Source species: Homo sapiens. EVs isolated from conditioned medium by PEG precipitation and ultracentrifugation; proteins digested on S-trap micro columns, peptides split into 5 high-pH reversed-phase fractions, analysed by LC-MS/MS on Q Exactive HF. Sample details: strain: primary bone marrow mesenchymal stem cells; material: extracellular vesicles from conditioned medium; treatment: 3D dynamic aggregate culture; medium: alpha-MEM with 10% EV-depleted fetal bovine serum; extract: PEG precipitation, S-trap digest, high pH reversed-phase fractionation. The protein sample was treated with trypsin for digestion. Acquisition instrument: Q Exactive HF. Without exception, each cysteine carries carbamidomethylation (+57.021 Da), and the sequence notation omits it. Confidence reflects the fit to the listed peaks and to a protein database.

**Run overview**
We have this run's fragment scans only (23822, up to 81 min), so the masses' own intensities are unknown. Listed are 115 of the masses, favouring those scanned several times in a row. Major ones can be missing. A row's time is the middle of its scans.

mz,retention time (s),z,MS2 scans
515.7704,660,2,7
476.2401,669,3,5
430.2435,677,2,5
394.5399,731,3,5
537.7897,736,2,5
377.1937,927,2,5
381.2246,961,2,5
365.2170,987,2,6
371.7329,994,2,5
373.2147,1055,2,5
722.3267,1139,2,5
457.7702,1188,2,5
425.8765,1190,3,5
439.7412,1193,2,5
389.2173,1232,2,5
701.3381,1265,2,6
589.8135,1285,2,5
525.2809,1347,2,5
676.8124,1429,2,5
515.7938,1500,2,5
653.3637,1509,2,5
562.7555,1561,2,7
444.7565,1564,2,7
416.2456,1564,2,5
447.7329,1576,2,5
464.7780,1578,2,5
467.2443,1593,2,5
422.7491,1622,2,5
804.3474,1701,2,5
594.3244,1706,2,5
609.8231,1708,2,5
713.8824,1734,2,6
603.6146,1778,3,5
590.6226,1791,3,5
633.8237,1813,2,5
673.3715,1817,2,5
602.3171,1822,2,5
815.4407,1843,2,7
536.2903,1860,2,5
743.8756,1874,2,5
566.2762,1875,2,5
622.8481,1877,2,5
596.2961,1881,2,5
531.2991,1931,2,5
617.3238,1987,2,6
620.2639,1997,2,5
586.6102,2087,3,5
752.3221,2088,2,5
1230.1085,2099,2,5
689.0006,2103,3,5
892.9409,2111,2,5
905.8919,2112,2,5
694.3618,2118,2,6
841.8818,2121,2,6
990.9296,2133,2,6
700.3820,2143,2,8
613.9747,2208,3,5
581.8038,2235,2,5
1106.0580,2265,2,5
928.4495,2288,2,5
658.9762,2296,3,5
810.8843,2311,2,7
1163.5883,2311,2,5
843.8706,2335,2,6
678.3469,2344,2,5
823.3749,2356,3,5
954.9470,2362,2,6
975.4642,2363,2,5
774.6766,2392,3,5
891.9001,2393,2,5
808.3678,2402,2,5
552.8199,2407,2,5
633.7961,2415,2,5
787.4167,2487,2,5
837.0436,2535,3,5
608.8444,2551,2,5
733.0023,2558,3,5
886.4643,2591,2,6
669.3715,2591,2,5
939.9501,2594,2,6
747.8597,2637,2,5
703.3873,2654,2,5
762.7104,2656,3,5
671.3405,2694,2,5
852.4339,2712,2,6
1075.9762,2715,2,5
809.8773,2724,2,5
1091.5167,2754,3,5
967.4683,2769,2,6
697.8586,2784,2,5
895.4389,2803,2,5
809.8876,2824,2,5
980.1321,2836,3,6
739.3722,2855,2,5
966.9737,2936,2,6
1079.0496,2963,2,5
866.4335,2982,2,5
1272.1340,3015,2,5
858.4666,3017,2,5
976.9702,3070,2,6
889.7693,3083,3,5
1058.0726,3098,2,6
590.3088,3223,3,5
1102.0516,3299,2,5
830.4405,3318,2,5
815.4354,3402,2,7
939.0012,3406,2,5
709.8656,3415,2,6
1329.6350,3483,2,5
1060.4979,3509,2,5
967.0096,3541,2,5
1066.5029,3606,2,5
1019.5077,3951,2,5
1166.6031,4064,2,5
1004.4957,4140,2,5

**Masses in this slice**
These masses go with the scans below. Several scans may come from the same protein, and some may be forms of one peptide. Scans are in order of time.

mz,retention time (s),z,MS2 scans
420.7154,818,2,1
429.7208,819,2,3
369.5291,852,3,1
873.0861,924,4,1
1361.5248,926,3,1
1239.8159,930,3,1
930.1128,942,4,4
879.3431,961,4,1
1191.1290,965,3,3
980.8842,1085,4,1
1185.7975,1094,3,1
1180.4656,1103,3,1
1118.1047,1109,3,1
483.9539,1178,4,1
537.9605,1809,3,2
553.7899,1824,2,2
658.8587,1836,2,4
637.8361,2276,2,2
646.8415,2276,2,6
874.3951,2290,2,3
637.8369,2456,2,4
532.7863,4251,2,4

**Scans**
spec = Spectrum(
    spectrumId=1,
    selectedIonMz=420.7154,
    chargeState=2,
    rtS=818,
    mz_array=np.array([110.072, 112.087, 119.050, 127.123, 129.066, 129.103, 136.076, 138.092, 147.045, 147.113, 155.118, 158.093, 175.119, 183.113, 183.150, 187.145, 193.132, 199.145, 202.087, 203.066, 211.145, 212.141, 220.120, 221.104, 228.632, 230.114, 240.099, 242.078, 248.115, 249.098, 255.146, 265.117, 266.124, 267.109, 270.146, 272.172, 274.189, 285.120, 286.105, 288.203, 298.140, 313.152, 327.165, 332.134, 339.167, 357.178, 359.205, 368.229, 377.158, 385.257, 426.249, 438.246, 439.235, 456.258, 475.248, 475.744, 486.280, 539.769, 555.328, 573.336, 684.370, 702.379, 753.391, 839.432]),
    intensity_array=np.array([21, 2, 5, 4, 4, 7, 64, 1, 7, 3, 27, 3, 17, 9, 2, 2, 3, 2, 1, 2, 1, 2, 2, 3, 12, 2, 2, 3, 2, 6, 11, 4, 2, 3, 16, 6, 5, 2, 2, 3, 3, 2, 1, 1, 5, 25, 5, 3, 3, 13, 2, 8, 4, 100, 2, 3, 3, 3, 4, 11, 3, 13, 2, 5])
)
Best match: SDT[Dehydrated]VPSPR
How sure: more likely than not, 80%
Other candidates: SD[Dehydrated]TVPSPR (less likely, 10%)
Protein: Fibronectin (FN1, P02751)
What each peak is, taking the likeliest candidate: 175.12 (y1) | 272.17 (y2) | 359.21 (y3) | 456.26 (y4) | 228.63 (y4 2+) | 555.33 (y5) | 753.39 (y7) | 203.07 (b2) | 286.11 (b3) | 158.09 (y1-NH3) | 255.15 (y2-NH3) | 438.25 (y4-H2O) | 439.24 (y4-NH3) | 220.12 (y4-NH3 2+) | 298.14 (DT[Dehydrated]V internal) | 112.09 (imm R-NH3)

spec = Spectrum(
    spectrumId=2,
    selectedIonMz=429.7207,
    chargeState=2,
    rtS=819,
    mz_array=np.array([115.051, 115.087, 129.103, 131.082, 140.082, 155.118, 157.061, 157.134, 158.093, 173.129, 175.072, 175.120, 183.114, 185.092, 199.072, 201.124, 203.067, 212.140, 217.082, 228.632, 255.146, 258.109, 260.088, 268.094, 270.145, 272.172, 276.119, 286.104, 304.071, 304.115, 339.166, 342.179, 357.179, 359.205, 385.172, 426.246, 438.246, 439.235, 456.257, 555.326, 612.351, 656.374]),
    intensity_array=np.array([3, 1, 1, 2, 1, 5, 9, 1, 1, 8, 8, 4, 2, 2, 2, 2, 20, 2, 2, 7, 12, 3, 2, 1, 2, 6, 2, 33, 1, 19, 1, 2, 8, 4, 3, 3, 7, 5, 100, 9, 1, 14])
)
Best match: SDTVPSPR
How sure: almost certain, 99%
Other candidates: none in contention
Protein: Fibronectin (FN1, P02751)
What each peak is: 175.12 (y1) | 272.17 (y2) | 359.21 (y3) | 456.26 (y4) | 228.63 (y4 2+) | 555.33 (y5) | 656.37 (y6) | 203.07 (b2) | 304.12 (b3) | 158.09 (y1-NH3) | 255.15 (y2-NH3) | 342.18 (y3-NH3) | 438.25 (y4-H2O) | 439.24 (y4-NH3) | 286.10 (b3-H2O) | 385.17 (b4-H2O) | 175.07 (a2) | 276.12 (a3) | 173.13 (TV-CO internal) | 183.11 (TV-H2O internal) | 185.09 (PS internal) | 199.07 (DT-H2O internal) | 201.12 (TV internal) | 217.08 (DT internal)

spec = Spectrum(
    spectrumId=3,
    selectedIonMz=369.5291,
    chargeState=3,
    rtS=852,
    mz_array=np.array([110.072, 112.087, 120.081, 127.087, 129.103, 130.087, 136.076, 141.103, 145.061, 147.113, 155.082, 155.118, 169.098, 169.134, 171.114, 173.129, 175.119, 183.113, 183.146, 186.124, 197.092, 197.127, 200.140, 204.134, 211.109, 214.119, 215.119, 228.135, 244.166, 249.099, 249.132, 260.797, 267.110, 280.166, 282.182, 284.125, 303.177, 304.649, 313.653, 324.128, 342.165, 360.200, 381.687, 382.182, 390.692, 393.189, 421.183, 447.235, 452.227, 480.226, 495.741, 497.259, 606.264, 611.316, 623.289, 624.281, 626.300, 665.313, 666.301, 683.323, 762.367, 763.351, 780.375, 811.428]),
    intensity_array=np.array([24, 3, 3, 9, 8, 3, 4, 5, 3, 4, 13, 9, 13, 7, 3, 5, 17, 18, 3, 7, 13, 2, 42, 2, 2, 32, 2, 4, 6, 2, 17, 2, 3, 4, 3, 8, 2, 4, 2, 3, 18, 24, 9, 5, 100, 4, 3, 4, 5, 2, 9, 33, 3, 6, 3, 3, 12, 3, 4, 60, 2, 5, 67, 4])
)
Best match: VNLPGEHGQR
How sure: almost certain, 99%
Other candidates: none in contention
Protein: Fibronectin (FN1, P02751)
What each peak is: 175.12 (y1) | 303.18 (y2) | 360.20 (y3) | 497.26 (y4) | 249.13 (y4 2+) | 626.30 (y5) | 313.65 (y5 2+) | 683.32 (y6) | 342.17 (y6 2+) | 780.38 (y7) | 390.69 (y7 2+) | 260.80 (y7 3+) | 447.24 (y8 2+) | 214.12 (b2) | 304.65 (y5-H2O 2+) | 665.31 (y6-H2O) | 666.30 (y6-NH3) | 762.37 (y7-H2O) | 763.35 (y7-NH3) | 381.69 (y7-H2O 2+) | 382.18 (y7-NH3 2+) | 495.74 (y9-NH3 2+) | 197.09 (b2-NH3) | 186.12 (a2) | 127.09 (PG-CO internal) | 155.08 (PG internal) | 200.14 (NL-CO internal) | 228.14 (NL internal) | 249.10 (EH-H2O internal) | 267.11 (EH internal) | 284.13 (PGE internal) | 324.13 (GEH internal) | 421.18 (PGEH internal) | 606.26 (PGEHGQ internal) | 110.07 (imm H) | 112.09 (imm R-NH3)

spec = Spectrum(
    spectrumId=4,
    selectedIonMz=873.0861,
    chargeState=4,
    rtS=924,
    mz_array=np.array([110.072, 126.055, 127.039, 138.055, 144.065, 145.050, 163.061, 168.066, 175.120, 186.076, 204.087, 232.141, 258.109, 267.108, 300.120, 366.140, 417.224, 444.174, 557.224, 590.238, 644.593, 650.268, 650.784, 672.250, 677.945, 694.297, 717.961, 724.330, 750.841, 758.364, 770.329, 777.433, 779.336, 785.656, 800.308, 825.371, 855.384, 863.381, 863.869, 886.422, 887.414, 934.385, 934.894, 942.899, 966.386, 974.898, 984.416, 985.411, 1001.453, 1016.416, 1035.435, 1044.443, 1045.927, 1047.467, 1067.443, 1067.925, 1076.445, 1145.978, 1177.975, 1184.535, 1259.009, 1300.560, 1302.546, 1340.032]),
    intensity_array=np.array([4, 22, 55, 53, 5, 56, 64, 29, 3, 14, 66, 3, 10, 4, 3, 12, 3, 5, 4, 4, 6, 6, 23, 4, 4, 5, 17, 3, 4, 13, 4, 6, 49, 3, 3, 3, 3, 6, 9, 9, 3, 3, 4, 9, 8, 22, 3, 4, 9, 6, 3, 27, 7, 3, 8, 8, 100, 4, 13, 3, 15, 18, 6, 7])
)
Best match: HEEGHM[Oxidation]LN[Glycan:HexNAc2Hex7]CTCFGQGR
How sure: highly likely, 90%
Other candidates: none in contention
Protein: Fibronectin (FN1, P02751)
What each peak is: 175.12 (y1) | 232.14 (y2) | 417.22 (y4) | 724.33 (y6) | 825.37 (y7) | 985.41 (y8) | 267.11 (b2) | 590.24 (b5) | 138.06 (ox HexNAc fragment) | 144.07 (ox HexNAc fragment) | 168.07 (ox HexNAc-2H2O) | 186.08 (ox HexNAc-H2O) | 204.09 (ox HexNAc) | 366.14 (ox HexHexNAc) | 650.27 (Y0 3+) | 717.96 (Y1 3+) | 785.66 (Y2 3+) | 974.90 (Y0 2+) | 1076.45 (Y1 2+) | 1177.98 (Y2 2+) | 1259.01 (Y3 2+) | 1340.03 (Y4 2+) | 110.07 (imm H)

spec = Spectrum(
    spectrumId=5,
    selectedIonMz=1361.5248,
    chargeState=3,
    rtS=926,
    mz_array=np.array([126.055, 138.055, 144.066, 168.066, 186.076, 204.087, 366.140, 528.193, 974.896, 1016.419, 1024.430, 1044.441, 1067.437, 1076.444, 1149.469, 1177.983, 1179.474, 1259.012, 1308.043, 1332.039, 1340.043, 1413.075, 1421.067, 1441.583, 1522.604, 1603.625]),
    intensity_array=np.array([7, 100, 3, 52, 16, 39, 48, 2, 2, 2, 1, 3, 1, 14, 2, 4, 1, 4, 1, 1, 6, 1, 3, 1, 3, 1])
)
Best match: unidentified

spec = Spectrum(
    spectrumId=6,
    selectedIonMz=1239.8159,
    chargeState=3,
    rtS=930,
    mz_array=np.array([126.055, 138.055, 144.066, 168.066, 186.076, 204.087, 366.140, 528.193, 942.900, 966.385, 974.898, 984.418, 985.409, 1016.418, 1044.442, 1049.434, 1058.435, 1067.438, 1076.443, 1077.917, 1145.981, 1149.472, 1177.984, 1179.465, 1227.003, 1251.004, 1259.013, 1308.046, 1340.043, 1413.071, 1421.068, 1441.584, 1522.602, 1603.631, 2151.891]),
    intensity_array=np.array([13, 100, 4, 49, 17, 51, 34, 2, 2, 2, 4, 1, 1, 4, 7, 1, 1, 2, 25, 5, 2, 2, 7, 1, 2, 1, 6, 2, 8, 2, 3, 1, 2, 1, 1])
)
Best match: no confident match

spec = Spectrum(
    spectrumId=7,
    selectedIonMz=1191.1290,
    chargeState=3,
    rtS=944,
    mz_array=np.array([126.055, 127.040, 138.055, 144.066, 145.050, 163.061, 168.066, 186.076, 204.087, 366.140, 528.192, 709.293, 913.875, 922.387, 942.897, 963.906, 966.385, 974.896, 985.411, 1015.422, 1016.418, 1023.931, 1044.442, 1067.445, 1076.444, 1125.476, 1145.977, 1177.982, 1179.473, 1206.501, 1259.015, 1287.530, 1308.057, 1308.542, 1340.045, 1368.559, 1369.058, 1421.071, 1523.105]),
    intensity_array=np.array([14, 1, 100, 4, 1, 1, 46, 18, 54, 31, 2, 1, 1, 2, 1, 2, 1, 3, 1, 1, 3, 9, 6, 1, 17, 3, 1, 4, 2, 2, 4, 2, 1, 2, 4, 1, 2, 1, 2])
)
Best match: no confident match

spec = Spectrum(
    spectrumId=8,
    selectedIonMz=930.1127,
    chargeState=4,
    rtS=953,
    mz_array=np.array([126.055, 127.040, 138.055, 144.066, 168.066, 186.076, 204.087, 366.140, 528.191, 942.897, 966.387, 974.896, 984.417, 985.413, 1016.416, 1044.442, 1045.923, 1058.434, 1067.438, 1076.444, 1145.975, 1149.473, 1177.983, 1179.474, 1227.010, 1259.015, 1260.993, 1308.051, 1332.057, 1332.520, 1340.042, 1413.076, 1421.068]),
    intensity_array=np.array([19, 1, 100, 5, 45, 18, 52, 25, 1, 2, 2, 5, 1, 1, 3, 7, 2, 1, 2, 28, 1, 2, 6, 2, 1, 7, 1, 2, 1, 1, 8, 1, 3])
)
Best match: no peptide assigned

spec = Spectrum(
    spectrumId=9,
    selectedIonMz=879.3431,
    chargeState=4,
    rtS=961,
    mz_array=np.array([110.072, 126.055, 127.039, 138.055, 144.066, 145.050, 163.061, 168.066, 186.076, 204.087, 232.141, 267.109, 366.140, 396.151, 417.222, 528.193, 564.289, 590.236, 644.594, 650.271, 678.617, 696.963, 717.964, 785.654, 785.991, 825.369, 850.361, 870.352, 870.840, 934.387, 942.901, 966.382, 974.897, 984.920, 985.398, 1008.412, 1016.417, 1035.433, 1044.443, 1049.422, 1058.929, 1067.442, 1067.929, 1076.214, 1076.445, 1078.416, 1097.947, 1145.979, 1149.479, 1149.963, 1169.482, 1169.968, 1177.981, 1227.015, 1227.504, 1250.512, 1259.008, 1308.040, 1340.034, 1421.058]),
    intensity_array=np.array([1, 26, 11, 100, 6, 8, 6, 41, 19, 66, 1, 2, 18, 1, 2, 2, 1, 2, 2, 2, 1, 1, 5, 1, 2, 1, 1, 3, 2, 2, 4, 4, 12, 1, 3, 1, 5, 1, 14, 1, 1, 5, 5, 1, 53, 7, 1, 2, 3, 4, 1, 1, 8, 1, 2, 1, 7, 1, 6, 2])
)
Best match: HEEGHM[Oxidation]LN[Glycan:HexNAc3Hex5Fuc1]CTCFGQGR
How sure: highly likely, 90%
Other candidates: none in contention
Protein: Fibronectin (FN1, P02751)
What each peak is: 232.14 (y2) | 417.22 (y4) | 564.29 (y5) | 825.37 (y7) | 985.40 (y8) | 267.11 (b2) | 396.15 (b3) | 590.24 (b5) | 850.36 (b7) | 138.06 (ox HexNAc fragment) | 144.07 (ox HexNAc fragment) | 168.07 (ox HexNAc-2H2O) | 186.08 (ox HexNAc-H2O) | 204.09 (ox HexNAc) | 366.14 (ox HexHexNAc) | 528.19 (ox Hex2HexNAc) | 650.27 (Y0 3+) | 717.96 (Y1 3+) | 785.65 (Y2 3+) | 974.90 (Y0 2+) | 1076.45 (Y1 2+) | 1149.48 (Y1+Fuc 2+) | 1177.98 (Y2 2+) | 1259.01 (Y3 2+) | 1340.03 (Y4 2+) | 1421.06 (Y5 2+) | 110.07 (imm H) | 785.99 (Y2 3+ iso1)

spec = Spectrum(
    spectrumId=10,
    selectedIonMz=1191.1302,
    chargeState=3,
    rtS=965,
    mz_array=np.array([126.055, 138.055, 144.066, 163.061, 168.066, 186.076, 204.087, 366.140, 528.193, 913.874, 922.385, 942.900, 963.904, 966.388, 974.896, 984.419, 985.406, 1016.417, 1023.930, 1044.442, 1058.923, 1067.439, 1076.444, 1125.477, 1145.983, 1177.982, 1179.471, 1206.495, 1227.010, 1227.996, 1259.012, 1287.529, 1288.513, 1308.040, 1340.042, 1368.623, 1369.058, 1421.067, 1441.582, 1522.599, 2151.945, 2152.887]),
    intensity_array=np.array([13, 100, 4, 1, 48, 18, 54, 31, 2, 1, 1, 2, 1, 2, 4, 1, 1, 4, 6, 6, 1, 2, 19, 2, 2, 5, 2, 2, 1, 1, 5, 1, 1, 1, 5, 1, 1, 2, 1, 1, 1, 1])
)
Best match: none found

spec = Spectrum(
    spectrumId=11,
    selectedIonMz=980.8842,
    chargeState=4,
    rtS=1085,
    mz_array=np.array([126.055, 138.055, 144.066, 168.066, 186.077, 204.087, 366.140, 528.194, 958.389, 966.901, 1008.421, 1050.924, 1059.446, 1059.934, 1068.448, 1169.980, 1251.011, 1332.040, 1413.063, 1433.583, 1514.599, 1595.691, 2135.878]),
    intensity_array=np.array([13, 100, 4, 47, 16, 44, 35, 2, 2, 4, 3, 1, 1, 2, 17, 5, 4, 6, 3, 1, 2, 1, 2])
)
Best match: unassigned

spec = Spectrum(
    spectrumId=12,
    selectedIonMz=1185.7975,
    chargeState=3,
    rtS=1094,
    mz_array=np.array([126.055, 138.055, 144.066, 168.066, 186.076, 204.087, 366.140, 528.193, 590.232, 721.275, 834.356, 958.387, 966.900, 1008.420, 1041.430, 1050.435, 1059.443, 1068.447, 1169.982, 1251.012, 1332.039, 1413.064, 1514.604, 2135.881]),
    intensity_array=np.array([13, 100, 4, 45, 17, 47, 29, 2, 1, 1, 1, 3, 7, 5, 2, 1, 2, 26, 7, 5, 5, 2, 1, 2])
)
Best match: HEEGHMLN[Glycan:HexNAc4Hex5]CTCFGQGR
How sure: highly likely, 90%
Other candidates: none in contention
Protein: Fibronectin (FN1, P02751)
What each peak is: 590.23 (b5) | 721.28 (b6) | 834.36 (b7) | 138.06 (ox HexNAc fragment) | 144.07 (ox HexNAc fragment) | 168.07 (ox HexNAc-2H2O) | 186.08 (ox HexNAc-H2O) | 204.09 (ox HexNAc) | 366.14 (ox HexHexNAc) | 528.19 (ox Hex2HexNAc) | 966.90 (Y0 2+) | 1068.45 (Y1 2+) | 1169.98 (Y2 2+) | 1251.01 (Y3 2+) | 1332.04 (Y4 2+) | 1413.06 (Y5 2+) | 2135.88 (Y1)

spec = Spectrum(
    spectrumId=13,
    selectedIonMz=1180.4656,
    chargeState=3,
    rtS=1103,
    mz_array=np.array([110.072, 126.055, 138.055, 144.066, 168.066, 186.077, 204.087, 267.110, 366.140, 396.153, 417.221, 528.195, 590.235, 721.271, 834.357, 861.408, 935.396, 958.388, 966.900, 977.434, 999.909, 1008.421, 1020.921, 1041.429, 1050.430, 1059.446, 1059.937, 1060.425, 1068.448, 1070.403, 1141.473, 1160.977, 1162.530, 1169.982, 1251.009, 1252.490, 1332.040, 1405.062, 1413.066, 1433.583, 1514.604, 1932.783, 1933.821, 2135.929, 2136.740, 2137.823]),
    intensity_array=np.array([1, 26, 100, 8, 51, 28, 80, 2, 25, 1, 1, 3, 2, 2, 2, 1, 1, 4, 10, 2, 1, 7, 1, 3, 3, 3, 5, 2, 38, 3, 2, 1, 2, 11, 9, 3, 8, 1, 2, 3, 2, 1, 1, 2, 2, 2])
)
Best match: HEEGHMLN[Glycan:HexNAc4Hex4Fuc1]CTCFGQGR
How sure: highly likely, 90%
Other candidates: none in contention
Protein: Fibronectin (FN1, P02751)
What each peak is: 417.22 (y4) | 267.11 (b2) | 396.15 (b3) | 590.24 (b5) | 721.27 (b6) | 834.36 (b7) | 138.06 (ox HexNAc fragment) | 144.07 (ox HexNAc fragment) | 168.07 (ox HexNAc-2H2O) | 186.08 (ox HexNAc-H2O) | 204.09 (ox HexNAc) | 366.14 (ox HexHexNAc) | 528.20 (ox Hex2HexNAc) | 966.90 (Y0 2+) | 1068.45 (Y1 2+) | 1141.47 (Y1+Fuc 2+) | 1169.98 (Y2 2+) | 1251.01 (Y3 2+) | 1332.04 (Y4 2+) | 1413.07 (Y5 2+) | 1932.78 (Y0) | 110.07 (imm H)

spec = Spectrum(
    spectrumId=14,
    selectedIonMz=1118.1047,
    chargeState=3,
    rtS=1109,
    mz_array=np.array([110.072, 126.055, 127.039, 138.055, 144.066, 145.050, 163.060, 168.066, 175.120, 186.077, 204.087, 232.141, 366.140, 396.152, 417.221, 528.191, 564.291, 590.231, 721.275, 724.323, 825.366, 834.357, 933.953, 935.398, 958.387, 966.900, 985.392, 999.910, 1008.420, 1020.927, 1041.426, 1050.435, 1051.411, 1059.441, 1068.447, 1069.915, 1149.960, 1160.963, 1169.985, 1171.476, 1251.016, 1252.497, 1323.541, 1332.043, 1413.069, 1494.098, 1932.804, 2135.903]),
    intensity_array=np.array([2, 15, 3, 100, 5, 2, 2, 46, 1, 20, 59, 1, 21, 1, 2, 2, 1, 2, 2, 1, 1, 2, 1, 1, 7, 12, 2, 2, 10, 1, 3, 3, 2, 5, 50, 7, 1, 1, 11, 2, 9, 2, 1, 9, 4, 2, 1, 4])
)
Best match: HEEGHMLN[Glycan:HexNAc3Hex5]CTCFGQGR
How sure: highly likely, 90%
Other candidates: none in contention
Protein: Fibronectin (FN1, P02751)
What each peak is: 175.12 (y1) | 232.14 (y2) | 417.22 (y4) | 564.29 (y5) | 724.32 (y6) | 825.37 (y7) | 985.39 (y8) | 396.15 (b3) | 590.23 (b5) | 721.28 (b6) | 834.36 (b7) | 138.06 (ox HexNAc fragment) | 144.07 (ox HexNAc fragment) | 168.07 (ox HexNAc-2H2O) | 186.08 (ox HexNAc-H2O) | 204.09 (ox HexNAc) | 366.14 (ox HexHexNAc) | 528.19 (ox Hex2HexNAc) | 966.90 (Y0 2+) | 1068.45 (Y1 2+) | 1169.99 (Y2 2+) | 1251.02 (Y3 2+) | 1332.04 (Y4 2+) | 1413.07 (Y5 2+) | 1932.80 (Y0) | 110.07 (imm H)

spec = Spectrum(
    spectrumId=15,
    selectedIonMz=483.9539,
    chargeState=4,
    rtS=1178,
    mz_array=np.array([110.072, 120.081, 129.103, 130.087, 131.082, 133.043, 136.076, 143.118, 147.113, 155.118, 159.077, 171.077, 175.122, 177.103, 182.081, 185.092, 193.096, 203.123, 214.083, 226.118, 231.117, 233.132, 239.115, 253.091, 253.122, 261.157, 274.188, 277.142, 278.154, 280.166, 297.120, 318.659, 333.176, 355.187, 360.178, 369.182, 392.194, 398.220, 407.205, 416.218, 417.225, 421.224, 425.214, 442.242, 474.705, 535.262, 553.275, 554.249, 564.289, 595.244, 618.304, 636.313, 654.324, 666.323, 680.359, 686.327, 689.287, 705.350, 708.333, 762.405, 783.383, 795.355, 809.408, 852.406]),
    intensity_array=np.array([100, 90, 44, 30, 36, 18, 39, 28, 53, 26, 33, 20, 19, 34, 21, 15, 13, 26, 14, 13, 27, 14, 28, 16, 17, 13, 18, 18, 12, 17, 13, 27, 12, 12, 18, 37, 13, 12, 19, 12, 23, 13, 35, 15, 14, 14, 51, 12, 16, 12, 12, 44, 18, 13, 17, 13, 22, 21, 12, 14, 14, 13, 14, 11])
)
Best match: HEEGHMLNCTCFGQGR
How sure: highly likely, 90%
Other candidates: none in contention
Protein: Fibronectin (FN1, P02751)
What each peak is: 175.12 (y1) | 417.23 (y4) | 564.29 (y5) | 474.71 (b8 2+) | 239.12 (a2) | 110.07 (imm H) | 120.08 (imm F) | 133.04 (imm C(cam))

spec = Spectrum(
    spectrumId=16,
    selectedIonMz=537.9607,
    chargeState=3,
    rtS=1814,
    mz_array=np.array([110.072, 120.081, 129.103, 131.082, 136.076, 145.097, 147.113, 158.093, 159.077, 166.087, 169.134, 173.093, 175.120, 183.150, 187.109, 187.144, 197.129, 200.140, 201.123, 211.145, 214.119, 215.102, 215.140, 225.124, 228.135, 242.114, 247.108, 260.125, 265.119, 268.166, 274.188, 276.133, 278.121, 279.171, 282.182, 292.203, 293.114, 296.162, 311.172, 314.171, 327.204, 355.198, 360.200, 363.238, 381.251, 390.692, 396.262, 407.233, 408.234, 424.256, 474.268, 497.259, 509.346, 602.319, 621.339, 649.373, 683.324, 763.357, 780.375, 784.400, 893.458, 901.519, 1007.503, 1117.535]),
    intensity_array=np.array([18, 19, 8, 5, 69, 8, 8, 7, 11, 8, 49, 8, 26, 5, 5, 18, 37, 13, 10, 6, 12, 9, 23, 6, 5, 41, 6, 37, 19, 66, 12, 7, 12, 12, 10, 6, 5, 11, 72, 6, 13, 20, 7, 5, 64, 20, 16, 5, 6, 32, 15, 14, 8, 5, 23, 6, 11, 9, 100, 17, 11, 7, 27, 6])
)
Best match: unassigned

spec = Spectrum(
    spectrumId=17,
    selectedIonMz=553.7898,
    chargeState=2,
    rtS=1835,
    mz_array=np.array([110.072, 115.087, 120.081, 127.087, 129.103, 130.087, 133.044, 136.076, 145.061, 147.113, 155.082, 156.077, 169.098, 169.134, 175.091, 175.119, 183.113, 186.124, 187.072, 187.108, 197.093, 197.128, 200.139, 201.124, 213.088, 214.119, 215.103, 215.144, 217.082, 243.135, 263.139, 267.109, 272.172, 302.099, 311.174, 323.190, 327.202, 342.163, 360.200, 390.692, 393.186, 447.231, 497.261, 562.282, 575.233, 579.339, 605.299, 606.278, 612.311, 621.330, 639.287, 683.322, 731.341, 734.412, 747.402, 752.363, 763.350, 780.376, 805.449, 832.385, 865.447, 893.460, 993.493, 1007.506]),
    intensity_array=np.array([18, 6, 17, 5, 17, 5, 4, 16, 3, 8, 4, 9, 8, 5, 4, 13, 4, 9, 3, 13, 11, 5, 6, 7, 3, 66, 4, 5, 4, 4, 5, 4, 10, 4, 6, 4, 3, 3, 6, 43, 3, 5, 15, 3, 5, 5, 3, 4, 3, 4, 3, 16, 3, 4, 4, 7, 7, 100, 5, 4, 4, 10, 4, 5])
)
Same neutral mass as scan 3, in a different charge state, but 16 min later. Recurring here: scan 3's y1, y3, y4, y6, y6 2+, y7, y7 2+ and y8 2+.
Best match: VNLPGEHGQR
How sure: almost certain, 99%
Other candidates: none in contention
Protein: Fibronectin (FN1, P02751)
What each peak is: 175.12 (y1) | 360.20 (y3) | 497.26 (y4) | 683.32 (y6) | 342.16 (y6 2+) | 780.38 (y7) | 390.69 (y7 2+) | 893.46 (y8) | 447.23 (y8 2+) | 1007.51 (y9) | 214.12 (b2) | 327.20 (b3) | 763.35 (y7-NH3) | 197.09 (b2-NH3) | 186.12 (a2) | 127.09 (PG-CO internal) | 155.08 (PG internal) | 187.07 (GE internal) | 267.11 (EH internal) | 110.07 (imm H)

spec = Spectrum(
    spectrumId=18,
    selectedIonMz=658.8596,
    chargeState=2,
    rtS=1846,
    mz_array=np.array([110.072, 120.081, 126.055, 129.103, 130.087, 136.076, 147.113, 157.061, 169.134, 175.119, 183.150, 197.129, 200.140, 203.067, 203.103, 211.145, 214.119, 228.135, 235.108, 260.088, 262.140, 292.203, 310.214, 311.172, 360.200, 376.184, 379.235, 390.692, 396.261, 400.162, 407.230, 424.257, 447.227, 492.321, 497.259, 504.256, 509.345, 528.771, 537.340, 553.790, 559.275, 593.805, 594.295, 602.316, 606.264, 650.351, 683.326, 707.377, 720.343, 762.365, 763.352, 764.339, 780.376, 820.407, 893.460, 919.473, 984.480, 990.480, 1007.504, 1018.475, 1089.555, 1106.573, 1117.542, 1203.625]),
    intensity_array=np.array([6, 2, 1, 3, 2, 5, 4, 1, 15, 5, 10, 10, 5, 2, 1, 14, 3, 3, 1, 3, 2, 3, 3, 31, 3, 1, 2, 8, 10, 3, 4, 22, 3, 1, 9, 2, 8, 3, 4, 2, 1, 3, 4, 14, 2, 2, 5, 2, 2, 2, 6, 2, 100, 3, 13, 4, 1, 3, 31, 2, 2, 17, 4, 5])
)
Against scan 3, the neutral mass is about 210.14 Da heavier. The peaks in common include that scan's y1, y3, y4, y6, y7 and y7 2+. Moved by the same mass: that scan's b2 to 424.26 (b4 here).
Best match: IPVNLPGEHGQR
How sure: almost certain, 99%
Other candidates: none in contention
Protein: Fibronectin (FN1, P02751)
What each peak is: 175.12 (y1) | 360.20 (y3) | 497.26 (y4) | 683.33 (y6) | 780.38 (y7) | 390.69 (y7 2+) | 893.46 (y8) | 1007.50 (y9) | 504.26 (y9 2+) | 1106.57 (y10) | 553.79 (y10 2+) | 1203.63 (y11) | 602.32 (y11 2+) | 211.15 (b2) | 310.21 (b3) | 424.26 (b4) | 537.34 (b5) | 762.37 (y7-H2O) | 763.35 (y7-NH3) | 990.48 (y9-NH3) | 1089.56 (y10-NH3) | 593.81 (y11-NH3 2+) | 292.20 (b3-H2O) | 407.23 (b4-NH3) | 183.15 (a2) | 396.26 (a4) | 509.35 (a5) | 650.35 (precursor-NH3 2+) | 169.13 (PV-CO internal) | 197.13 (PV internal) | 200.14 (NL-CO internal) | 214.12 (VN internal) | 228.14 (NL internal) | 311.17 (PVN internal) | 606.26 (PGEHGQ internal) | 110.07 (imm H)

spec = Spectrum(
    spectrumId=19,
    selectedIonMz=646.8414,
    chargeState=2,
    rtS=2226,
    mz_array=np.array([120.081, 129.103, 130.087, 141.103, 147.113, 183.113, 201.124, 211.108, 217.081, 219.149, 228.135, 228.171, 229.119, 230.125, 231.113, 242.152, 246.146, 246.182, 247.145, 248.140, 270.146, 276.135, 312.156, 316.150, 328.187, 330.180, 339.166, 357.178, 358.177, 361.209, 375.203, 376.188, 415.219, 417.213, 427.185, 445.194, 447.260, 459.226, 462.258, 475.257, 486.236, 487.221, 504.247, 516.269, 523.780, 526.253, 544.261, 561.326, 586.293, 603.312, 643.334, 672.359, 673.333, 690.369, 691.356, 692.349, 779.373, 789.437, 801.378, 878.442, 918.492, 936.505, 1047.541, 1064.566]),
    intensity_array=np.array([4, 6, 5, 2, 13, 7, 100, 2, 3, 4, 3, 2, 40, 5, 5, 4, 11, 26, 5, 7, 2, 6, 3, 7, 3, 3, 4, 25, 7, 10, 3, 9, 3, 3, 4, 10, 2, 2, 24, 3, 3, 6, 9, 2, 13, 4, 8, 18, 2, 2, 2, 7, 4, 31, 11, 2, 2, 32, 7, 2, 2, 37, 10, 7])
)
Best match: DLQFVEVTDVK
How sure: almost certain, 99%
Other candidates: none in contention
Protein: Fibronectin (FN1, P02751)
What each peak is: 147.11 (y1) | 246.18 (y2) | 361.21 (y3) | 462.26 (y4) | 561.33 (y5) | 690.37 (y6) | 789.44 (y7) | 936.51 (y8) | 1064.57 (y9) | 229.12 (b2) | 357.18 (b3) | 504.25 (b4) | 603.31 (b5) | 129.10 (y1-H2O) | 130.09 (y1-NH3) | 228.17 (y2-H2O) | 672.36 (y6-H2O) | 918.49 (y8-H2O) | 1047.54 (y9-NH3) | 523.78 (y9-H2O 2+) | 211.11 (b2-H2O) | 339.17 (b3-H2O) | 486.24 (b4-H2O) | 487.22 (b4-NH3) | 586.29 (b5-NH3) | 201.12 (a2) | 217.08 (TD internal) | 219.15 (FV-CO internal) | 242.15 (LQ internal) | 247.15 (FV internal) | 248.14 (QF-CO internal) | 276.14 (QF internal) | 316.15 (VTD internal) | 328.19 (VEV internal) | 358.18 (FVE-H2O internal) | 375.20 (QFV internal) | 376.19 (FVE internal) | 415.22 (VTDV internal) | 445.19 (EVTD internal) | 475.26 (FVEV internal) | 120.08 (imm F) | 230.13 (b2 iso1)

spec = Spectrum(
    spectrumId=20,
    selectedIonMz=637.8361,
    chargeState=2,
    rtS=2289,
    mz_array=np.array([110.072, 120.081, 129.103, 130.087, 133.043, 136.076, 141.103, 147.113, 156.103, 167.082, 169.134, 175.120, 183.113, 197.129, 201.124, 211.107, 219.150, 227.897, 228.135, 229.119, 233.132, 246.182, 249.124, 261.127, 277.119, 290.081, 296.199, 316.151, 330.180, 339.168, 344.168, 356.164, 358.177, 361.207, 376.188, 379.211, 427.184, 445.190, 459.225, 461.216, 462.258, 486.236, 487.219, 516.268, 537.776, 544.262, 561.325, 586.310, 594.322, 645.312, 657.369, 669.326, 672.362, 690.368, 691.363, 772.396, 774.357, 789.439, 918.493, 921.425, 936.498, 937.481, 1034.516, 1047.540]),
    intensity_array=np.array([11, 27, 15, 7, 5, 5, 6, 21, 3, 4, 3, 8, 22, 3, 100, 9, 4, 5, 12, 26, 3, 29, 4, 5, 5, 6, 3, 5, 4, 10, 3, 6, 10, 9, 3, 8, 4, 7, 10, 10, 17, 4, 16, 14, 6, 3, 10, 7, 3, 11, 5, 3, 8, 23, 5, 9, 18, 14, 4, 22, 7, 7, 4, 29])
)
Relative to scan 19, the neutral mass is about 18.01 Da lighter. The peaks in common include scan 19's y1, y2, y3, y4, y5, y6, y7 and y8. Moved by the same mass: that scan's b2 to 211.11, b3 to 339.17, b4 to 486.24.
Best match: D[Dehydrated]LQFVEVTDVK
How sure: highly likely, 85%
Other candidates: none in contention
Protein: Fibronectin (FN1, P02751)
What each peak is: 147.11 (y1) | 246.18 (y2) | 361.21 (y3) | 462.26 (y4) | 561.33 (y5) | 690.37 (y6) | 789.44 (y7) | 936.50 (y8) | 211.11 (b2) | 339.17 (b3) | 486.24 (b4) | 129.10 (y1-H2O) | 130.09 (y1-NH3) | 672.36 (y6-H2O) | 772.40 (y7-NH3) | 918.49 (y8-H2O) | 1047.54 (y9-NH3) | 183.11 (a2) | 316.15 (VTD internal) | 358.18 (FVE-H2O internal) | 376.19 (FVE internal) | 445.19 (EVTD internal) | 120.08 (imm F)

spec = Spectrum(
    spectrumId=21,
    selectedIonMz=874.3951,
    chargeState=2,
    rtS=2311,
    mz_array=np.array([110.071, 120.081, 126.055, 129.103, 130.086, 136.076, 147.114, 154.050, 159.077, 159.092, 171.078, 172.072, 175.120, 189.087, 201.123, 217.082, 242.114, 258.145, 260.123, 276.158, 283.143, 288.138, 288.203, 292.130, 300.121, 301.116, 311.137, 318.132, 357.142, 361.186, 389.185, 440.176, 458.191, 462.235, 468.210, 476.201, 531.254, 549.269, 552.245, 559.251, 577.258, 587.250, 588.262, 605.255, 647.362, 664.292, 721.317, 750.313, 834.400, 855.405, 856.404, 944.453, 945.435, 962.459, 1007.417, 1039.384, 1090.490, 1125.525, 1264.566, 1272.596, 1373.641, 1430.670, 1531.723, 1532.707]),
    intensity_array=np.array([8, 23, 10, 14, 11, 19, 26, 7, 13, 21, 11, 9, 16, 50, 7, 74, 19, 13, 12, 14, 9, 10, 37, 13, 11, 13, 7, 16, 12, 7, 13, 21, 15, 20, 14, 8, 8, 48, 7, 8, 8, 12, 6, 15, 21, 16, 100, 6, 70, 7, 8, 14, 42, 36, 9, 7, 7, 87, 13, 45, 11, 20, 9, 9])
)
Best match: SETGTFYQIGDSWEK
How sure: almost certain, 99%
Other candidates: none in contention
Protein: Fibronectin (FN1, P02751)
What each peak is: 147.11 (y1) | 276.16 (y2) | 462.24 (y3) | 549.27 (y4) | 664.29 (y5) | 721.32 (y6) | 834.40 (y7) | 962.46 (y8) | 1125.53 (y9) | 1272.60 (y10) | 1373.64 (y11) | 1430.67 (y12) | 1531.72 (y13) | 217.08 (b2) | 318.13 (b3) | 476.20 (b5) | 129.10 (y1-H2O) | 130.09 (y1-NH3) | 258.15 (y2-H2O) | 531.25 (y4-H2O) | 944.45 (y8-H2O) | 945.44 (y8-NH3) | 300.12 (b3-H2O) | 357.14 (b4-H2O) | 458.19 (b5-H2O) | 605.26 (b6-H2O) | 189.09 (a2) | 159.08 (TG internal) | 242.11 (TGT-H2O internal) | 260.12 (TGT internal) | 283.14 (FY-CO internal) | 292.13 (YQ internal) | 311.14 (FY internal) | 120.08 (imm F) | 136.08 (imm Y) | 159.09 (imm W)

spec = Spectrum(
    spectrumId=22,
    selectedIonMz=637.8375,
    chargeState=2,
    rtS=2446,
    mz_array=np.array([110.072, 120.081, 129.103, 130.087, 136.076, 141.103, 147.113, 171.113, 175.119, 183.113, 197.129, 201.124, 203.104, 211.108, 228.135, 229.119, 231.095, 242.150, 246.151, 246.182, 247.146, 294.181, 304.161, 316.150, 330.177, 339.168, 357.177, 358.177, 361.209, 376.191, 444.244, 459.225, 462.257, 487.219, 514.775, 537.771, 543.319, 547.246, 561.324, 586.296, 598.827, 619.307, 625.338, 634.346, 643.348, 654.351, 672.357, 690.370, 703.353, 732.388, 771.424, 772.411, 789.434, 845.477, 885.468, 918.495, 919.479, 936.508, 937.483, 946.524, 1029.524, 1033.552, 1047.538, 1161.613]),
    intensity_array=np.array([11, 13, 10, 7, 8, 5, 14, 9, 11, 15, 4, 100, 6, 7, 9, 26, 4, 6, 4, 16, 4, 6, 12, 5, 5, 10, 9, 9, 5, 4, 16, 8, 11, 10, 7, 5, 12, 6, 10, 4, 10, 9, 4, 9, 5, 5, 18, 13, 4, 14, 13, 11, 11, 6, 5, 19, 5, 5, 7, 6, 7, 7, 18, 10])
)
Best match: unidentified

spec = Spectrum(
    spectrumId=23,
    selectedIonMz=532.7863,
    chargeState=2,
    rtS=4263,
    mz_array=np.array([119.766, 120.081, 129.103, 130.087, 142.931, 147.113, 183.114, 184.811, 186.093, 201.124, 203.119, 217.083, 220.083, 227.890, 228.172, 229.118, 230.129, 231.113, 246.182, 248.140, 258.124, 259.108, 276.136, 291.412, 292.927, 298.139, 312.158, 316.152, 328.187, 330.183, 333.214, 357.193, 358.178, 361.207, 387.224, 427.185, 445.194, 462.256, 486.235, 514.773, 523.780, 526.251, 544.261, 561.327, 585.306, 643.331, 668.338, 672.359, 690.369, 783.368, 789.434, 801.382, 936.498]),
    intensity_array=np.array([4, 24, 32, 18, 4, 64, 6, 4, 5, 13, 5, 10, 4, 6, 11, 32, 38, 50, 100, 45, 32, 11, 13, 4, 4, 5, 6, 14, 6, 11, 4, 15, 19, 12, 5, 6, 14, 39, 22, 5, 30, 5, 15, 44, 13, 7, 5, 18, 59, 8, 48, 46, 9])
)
Relative to scan 19, this peptide measures about 228.11 Da lighter. The peaks in common include that scan's y1, y2, y3, y4, y5, y6, y7 and y8. Shifted by that mass: that scan's b4 to 276.14 (b2 here).
Best match: QFVEVTDVK
How sure: almost certain, 99%
Other candidates: none in contention
Protein: Fibronectin (FN1, P02751)
What each peak is: 147.11 (y1) | 246.18 (y2) | 361.21 (y3) | 462.26 (y4) | 561.33 (y5) | 690.37 (y6) | 789.43 (y7) | 936.50 (y8) | 276.14 (b2) | 129.10 (y1-H2O) | 130.09 (y1-NH3) | 228.17 (y2-H2O) | 672.36 (y6-H2O) | 258.12 (b2-H2O) | 259.11 (b2-NH3) | 357.19 (b3-H2O) | 358.18 (b3-NH3) | 486.24 (b4-H2O) | 585.31 (b5-H2O) | 801.38 (b7-H2O) | 248.14 (a2) | 523.78 (precursor-H2O 2+) | 183.11 (VT-H2O internal) | 201.12 (VT internal) | 217.08 (TD internal) | 229.12 (VE internal) | 298.14 (VTD-H2O internal) | 316.15 (VTD internal) | 328.19 (VEV internal) | 445.19 (EVTD internal) | 120.08 (imm F)

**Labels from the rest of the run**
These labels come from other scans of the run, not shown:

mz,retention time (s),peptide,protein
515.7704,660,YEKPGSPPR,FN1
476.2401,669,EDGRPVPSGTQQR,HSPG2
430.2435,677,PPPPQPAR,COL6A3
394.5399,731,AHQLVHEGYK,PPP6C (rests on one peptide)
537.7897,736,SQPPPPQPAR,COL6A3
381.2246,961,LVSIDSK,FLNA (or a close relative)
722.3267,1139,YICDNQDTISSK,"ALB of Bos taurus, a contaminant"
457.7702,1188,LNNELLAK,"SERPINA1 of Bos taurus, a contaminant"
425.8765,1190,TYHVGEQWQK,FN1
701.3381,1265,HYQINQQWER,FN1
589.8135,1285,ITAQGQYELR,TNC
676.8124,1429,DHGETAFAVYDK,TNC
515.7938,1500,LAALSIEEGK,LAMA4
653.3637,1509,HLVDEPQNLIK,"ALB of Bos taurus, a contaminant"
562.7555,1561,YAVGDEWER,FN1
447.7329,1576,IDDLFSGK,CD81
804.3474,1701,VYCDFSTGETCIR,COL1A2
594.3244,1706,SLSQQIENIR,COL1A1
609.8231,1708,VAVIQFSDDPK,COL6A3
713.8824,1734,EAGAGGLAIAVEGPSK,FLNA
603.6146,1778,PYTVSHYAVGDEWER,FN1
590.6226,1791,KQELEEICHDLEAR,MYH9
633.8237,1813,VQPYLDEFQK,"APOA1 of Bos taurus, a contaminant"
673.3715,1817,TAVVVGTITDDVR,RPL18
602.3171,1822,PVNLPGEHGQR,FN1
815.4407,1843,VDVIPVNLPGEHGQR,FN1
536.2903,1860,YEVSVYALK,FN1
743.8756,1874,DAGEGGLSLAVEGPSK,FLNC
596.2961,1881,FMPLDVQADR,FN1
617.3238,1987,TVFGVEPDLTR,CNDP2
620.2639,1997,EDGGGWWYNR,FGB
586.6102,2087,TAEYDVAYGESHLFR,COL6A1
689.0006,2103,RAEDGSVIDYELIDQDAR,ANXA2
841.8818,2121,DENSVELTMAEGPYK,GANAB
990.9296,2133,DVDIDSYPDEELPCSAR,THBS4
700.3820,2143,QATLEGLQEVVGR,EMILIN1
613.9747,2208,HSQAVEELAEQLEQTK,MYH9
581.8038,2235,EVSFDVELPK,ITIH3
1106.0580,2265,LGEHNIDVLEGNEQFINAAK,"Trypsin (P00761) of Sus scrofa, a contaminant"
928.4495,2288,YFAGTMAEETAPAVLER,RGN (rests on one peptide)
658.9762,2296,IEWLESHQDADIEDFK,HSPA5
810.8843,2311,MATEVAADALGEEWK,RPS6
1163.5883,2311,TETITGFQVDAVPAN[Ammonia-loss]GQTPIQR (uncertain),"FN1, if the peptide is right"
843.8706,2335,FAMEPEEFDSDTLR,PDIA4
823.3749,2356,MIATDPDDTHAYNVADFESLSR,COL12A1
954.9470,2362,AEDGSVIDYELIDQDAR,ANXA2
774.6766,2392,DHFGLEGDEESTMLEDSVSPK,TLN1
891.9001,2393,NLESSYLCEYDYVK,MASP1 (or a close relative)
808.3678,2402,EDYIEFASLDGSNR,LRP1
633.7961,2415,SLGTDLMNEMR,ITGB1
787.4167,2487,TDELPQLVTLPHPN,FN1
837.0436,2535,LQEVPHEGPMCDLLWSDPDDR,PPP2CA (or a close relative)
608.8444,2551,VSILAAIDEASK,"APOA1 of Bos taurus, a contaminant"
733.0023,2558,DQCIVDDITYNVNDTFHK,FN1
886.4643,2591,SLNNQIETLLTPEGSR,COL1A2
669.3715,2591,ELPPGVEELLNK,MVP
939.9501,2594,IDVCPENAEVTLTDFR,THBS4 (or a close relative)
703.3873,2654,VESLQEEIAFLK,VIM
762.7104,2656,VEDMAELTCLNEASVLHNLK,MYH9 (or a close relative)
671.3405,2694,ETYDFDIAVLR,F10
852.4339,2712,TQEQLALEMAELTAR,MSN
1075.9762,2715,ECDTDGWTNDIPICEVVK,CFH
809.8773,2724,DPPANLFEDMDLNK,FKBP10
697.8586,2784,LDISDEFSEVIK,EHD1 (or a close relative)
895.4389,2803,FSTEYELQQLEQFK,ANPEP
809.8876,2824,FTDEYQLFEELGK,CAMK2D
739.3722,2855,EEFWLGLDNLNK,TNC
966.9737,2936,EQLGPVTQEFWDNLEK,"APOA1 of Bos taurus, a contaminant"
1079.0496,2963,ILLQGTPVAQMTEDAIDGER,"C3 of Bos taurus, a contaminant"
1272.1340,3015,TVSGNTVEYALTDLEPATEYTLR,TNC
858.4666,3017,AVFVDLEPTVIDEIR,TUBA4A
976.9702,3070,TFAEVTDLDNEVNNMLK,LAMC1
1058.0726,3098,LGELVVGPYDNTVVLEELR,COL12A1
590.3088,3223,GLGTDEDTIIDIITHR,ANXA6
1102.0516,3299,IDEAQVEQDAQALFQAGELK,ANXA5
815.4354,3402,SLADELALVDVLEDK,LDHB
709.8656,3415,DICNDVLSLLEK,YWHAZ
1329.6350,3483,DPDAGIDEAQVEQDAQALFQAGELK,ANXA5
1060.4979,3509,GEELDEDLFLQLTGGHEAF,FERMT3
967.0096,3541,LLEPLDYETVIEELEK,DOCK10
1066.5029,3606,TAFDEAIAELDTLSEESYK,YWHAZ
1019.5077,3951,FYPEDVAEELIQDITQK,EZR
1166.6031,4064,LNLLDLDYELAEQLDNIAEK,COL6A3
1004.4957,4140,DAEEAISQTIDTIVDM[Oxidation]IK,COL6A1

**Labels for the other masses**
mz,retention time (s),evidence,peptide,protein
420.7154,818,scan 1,SDT[Dehydrated]VPSPR (site uncertain),FN1
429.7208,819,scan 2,SDTVPSPR,FN1
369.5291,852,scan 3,VNLPGEHGQR,FN1
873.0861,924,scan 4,HEEGHM[Oxidation]LN[Glycan:HexNAc2Hex7]CTCFGQGR,FN1
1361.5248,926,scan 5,unlabelled,-
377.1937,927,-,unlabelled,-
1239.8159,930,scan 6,unlabelled,-
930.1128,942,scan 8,unlabelled,-
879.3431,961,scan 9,HEEGHM[Oxidation]LN[Glycan:HexNAc3Hex5Fuc1]CTCFGQGR,FN1
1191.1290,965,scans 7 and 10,unlabelled,-
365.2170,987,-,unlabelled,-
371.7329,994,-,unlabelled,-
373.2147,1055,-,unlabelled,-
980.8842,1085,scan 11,unlabelled,-
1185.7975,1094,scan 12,HEEGHMLN[Glycan:HexNAc4Hex5]CTCFGQGR,FN1
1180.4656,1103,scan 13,HEEGHMLN[Glycan:HexNAc4Hex4Fuc1]CTCFGQGR,FN1
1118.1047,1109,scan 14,HEEGHMLN[Glycan:HexNAc3Hex5]CTCFGQGR,FN1
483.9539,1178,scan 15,HEEGHMLNCTCFGQGR,FN1
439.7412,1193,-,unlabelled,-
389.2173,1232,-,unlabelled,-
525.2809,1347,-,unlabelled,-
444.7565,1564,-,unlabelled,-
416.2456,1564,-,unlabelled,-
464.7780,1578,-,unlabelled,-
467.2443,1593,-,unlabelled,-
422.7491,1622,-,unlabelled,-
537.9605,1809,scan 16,unlabelled,-
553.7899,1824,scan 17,VNLPGEHGQR,FN1
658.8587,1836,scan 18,IPVNLPGEHGQR,FN1
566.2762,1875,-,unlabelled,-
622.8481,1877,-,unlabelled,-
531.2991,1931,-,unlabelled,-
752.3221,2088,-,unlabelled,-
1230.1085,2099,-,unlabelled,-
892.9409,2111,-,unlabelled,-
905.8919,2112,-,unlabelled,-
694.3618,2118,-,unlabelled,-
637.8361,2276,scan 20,D[Dehydrated]LQFVEVTDVK,FN1
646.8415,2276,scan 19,DLQFVEVTDVK,FN1
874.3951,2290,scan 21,SETGTFYQIGDSWEK,FN1
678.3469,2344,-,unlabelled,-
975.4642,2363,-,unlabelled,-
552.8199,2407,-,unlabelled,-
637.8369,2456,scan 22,unlabelled,-
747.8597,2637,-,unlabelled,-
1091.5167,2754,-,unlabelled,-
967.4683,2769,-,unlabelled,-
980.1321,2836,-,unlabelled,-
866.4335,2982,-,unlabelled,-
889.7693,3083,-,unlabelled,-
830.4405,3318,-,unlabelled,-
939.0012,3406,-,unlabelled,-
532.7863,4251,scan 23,QFVEVTDVK,FN1

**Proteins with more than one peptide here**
- Scans 1, 2, 3, 4, 9, 12, 13, 14, 15, 17, 18, 19, 20, 21 and 23: 7 peptides of Fibronectin (FN1, P02751). These scans cover residues 535-550, 564-578, 904-922 and 942-953 of its 2477 residues.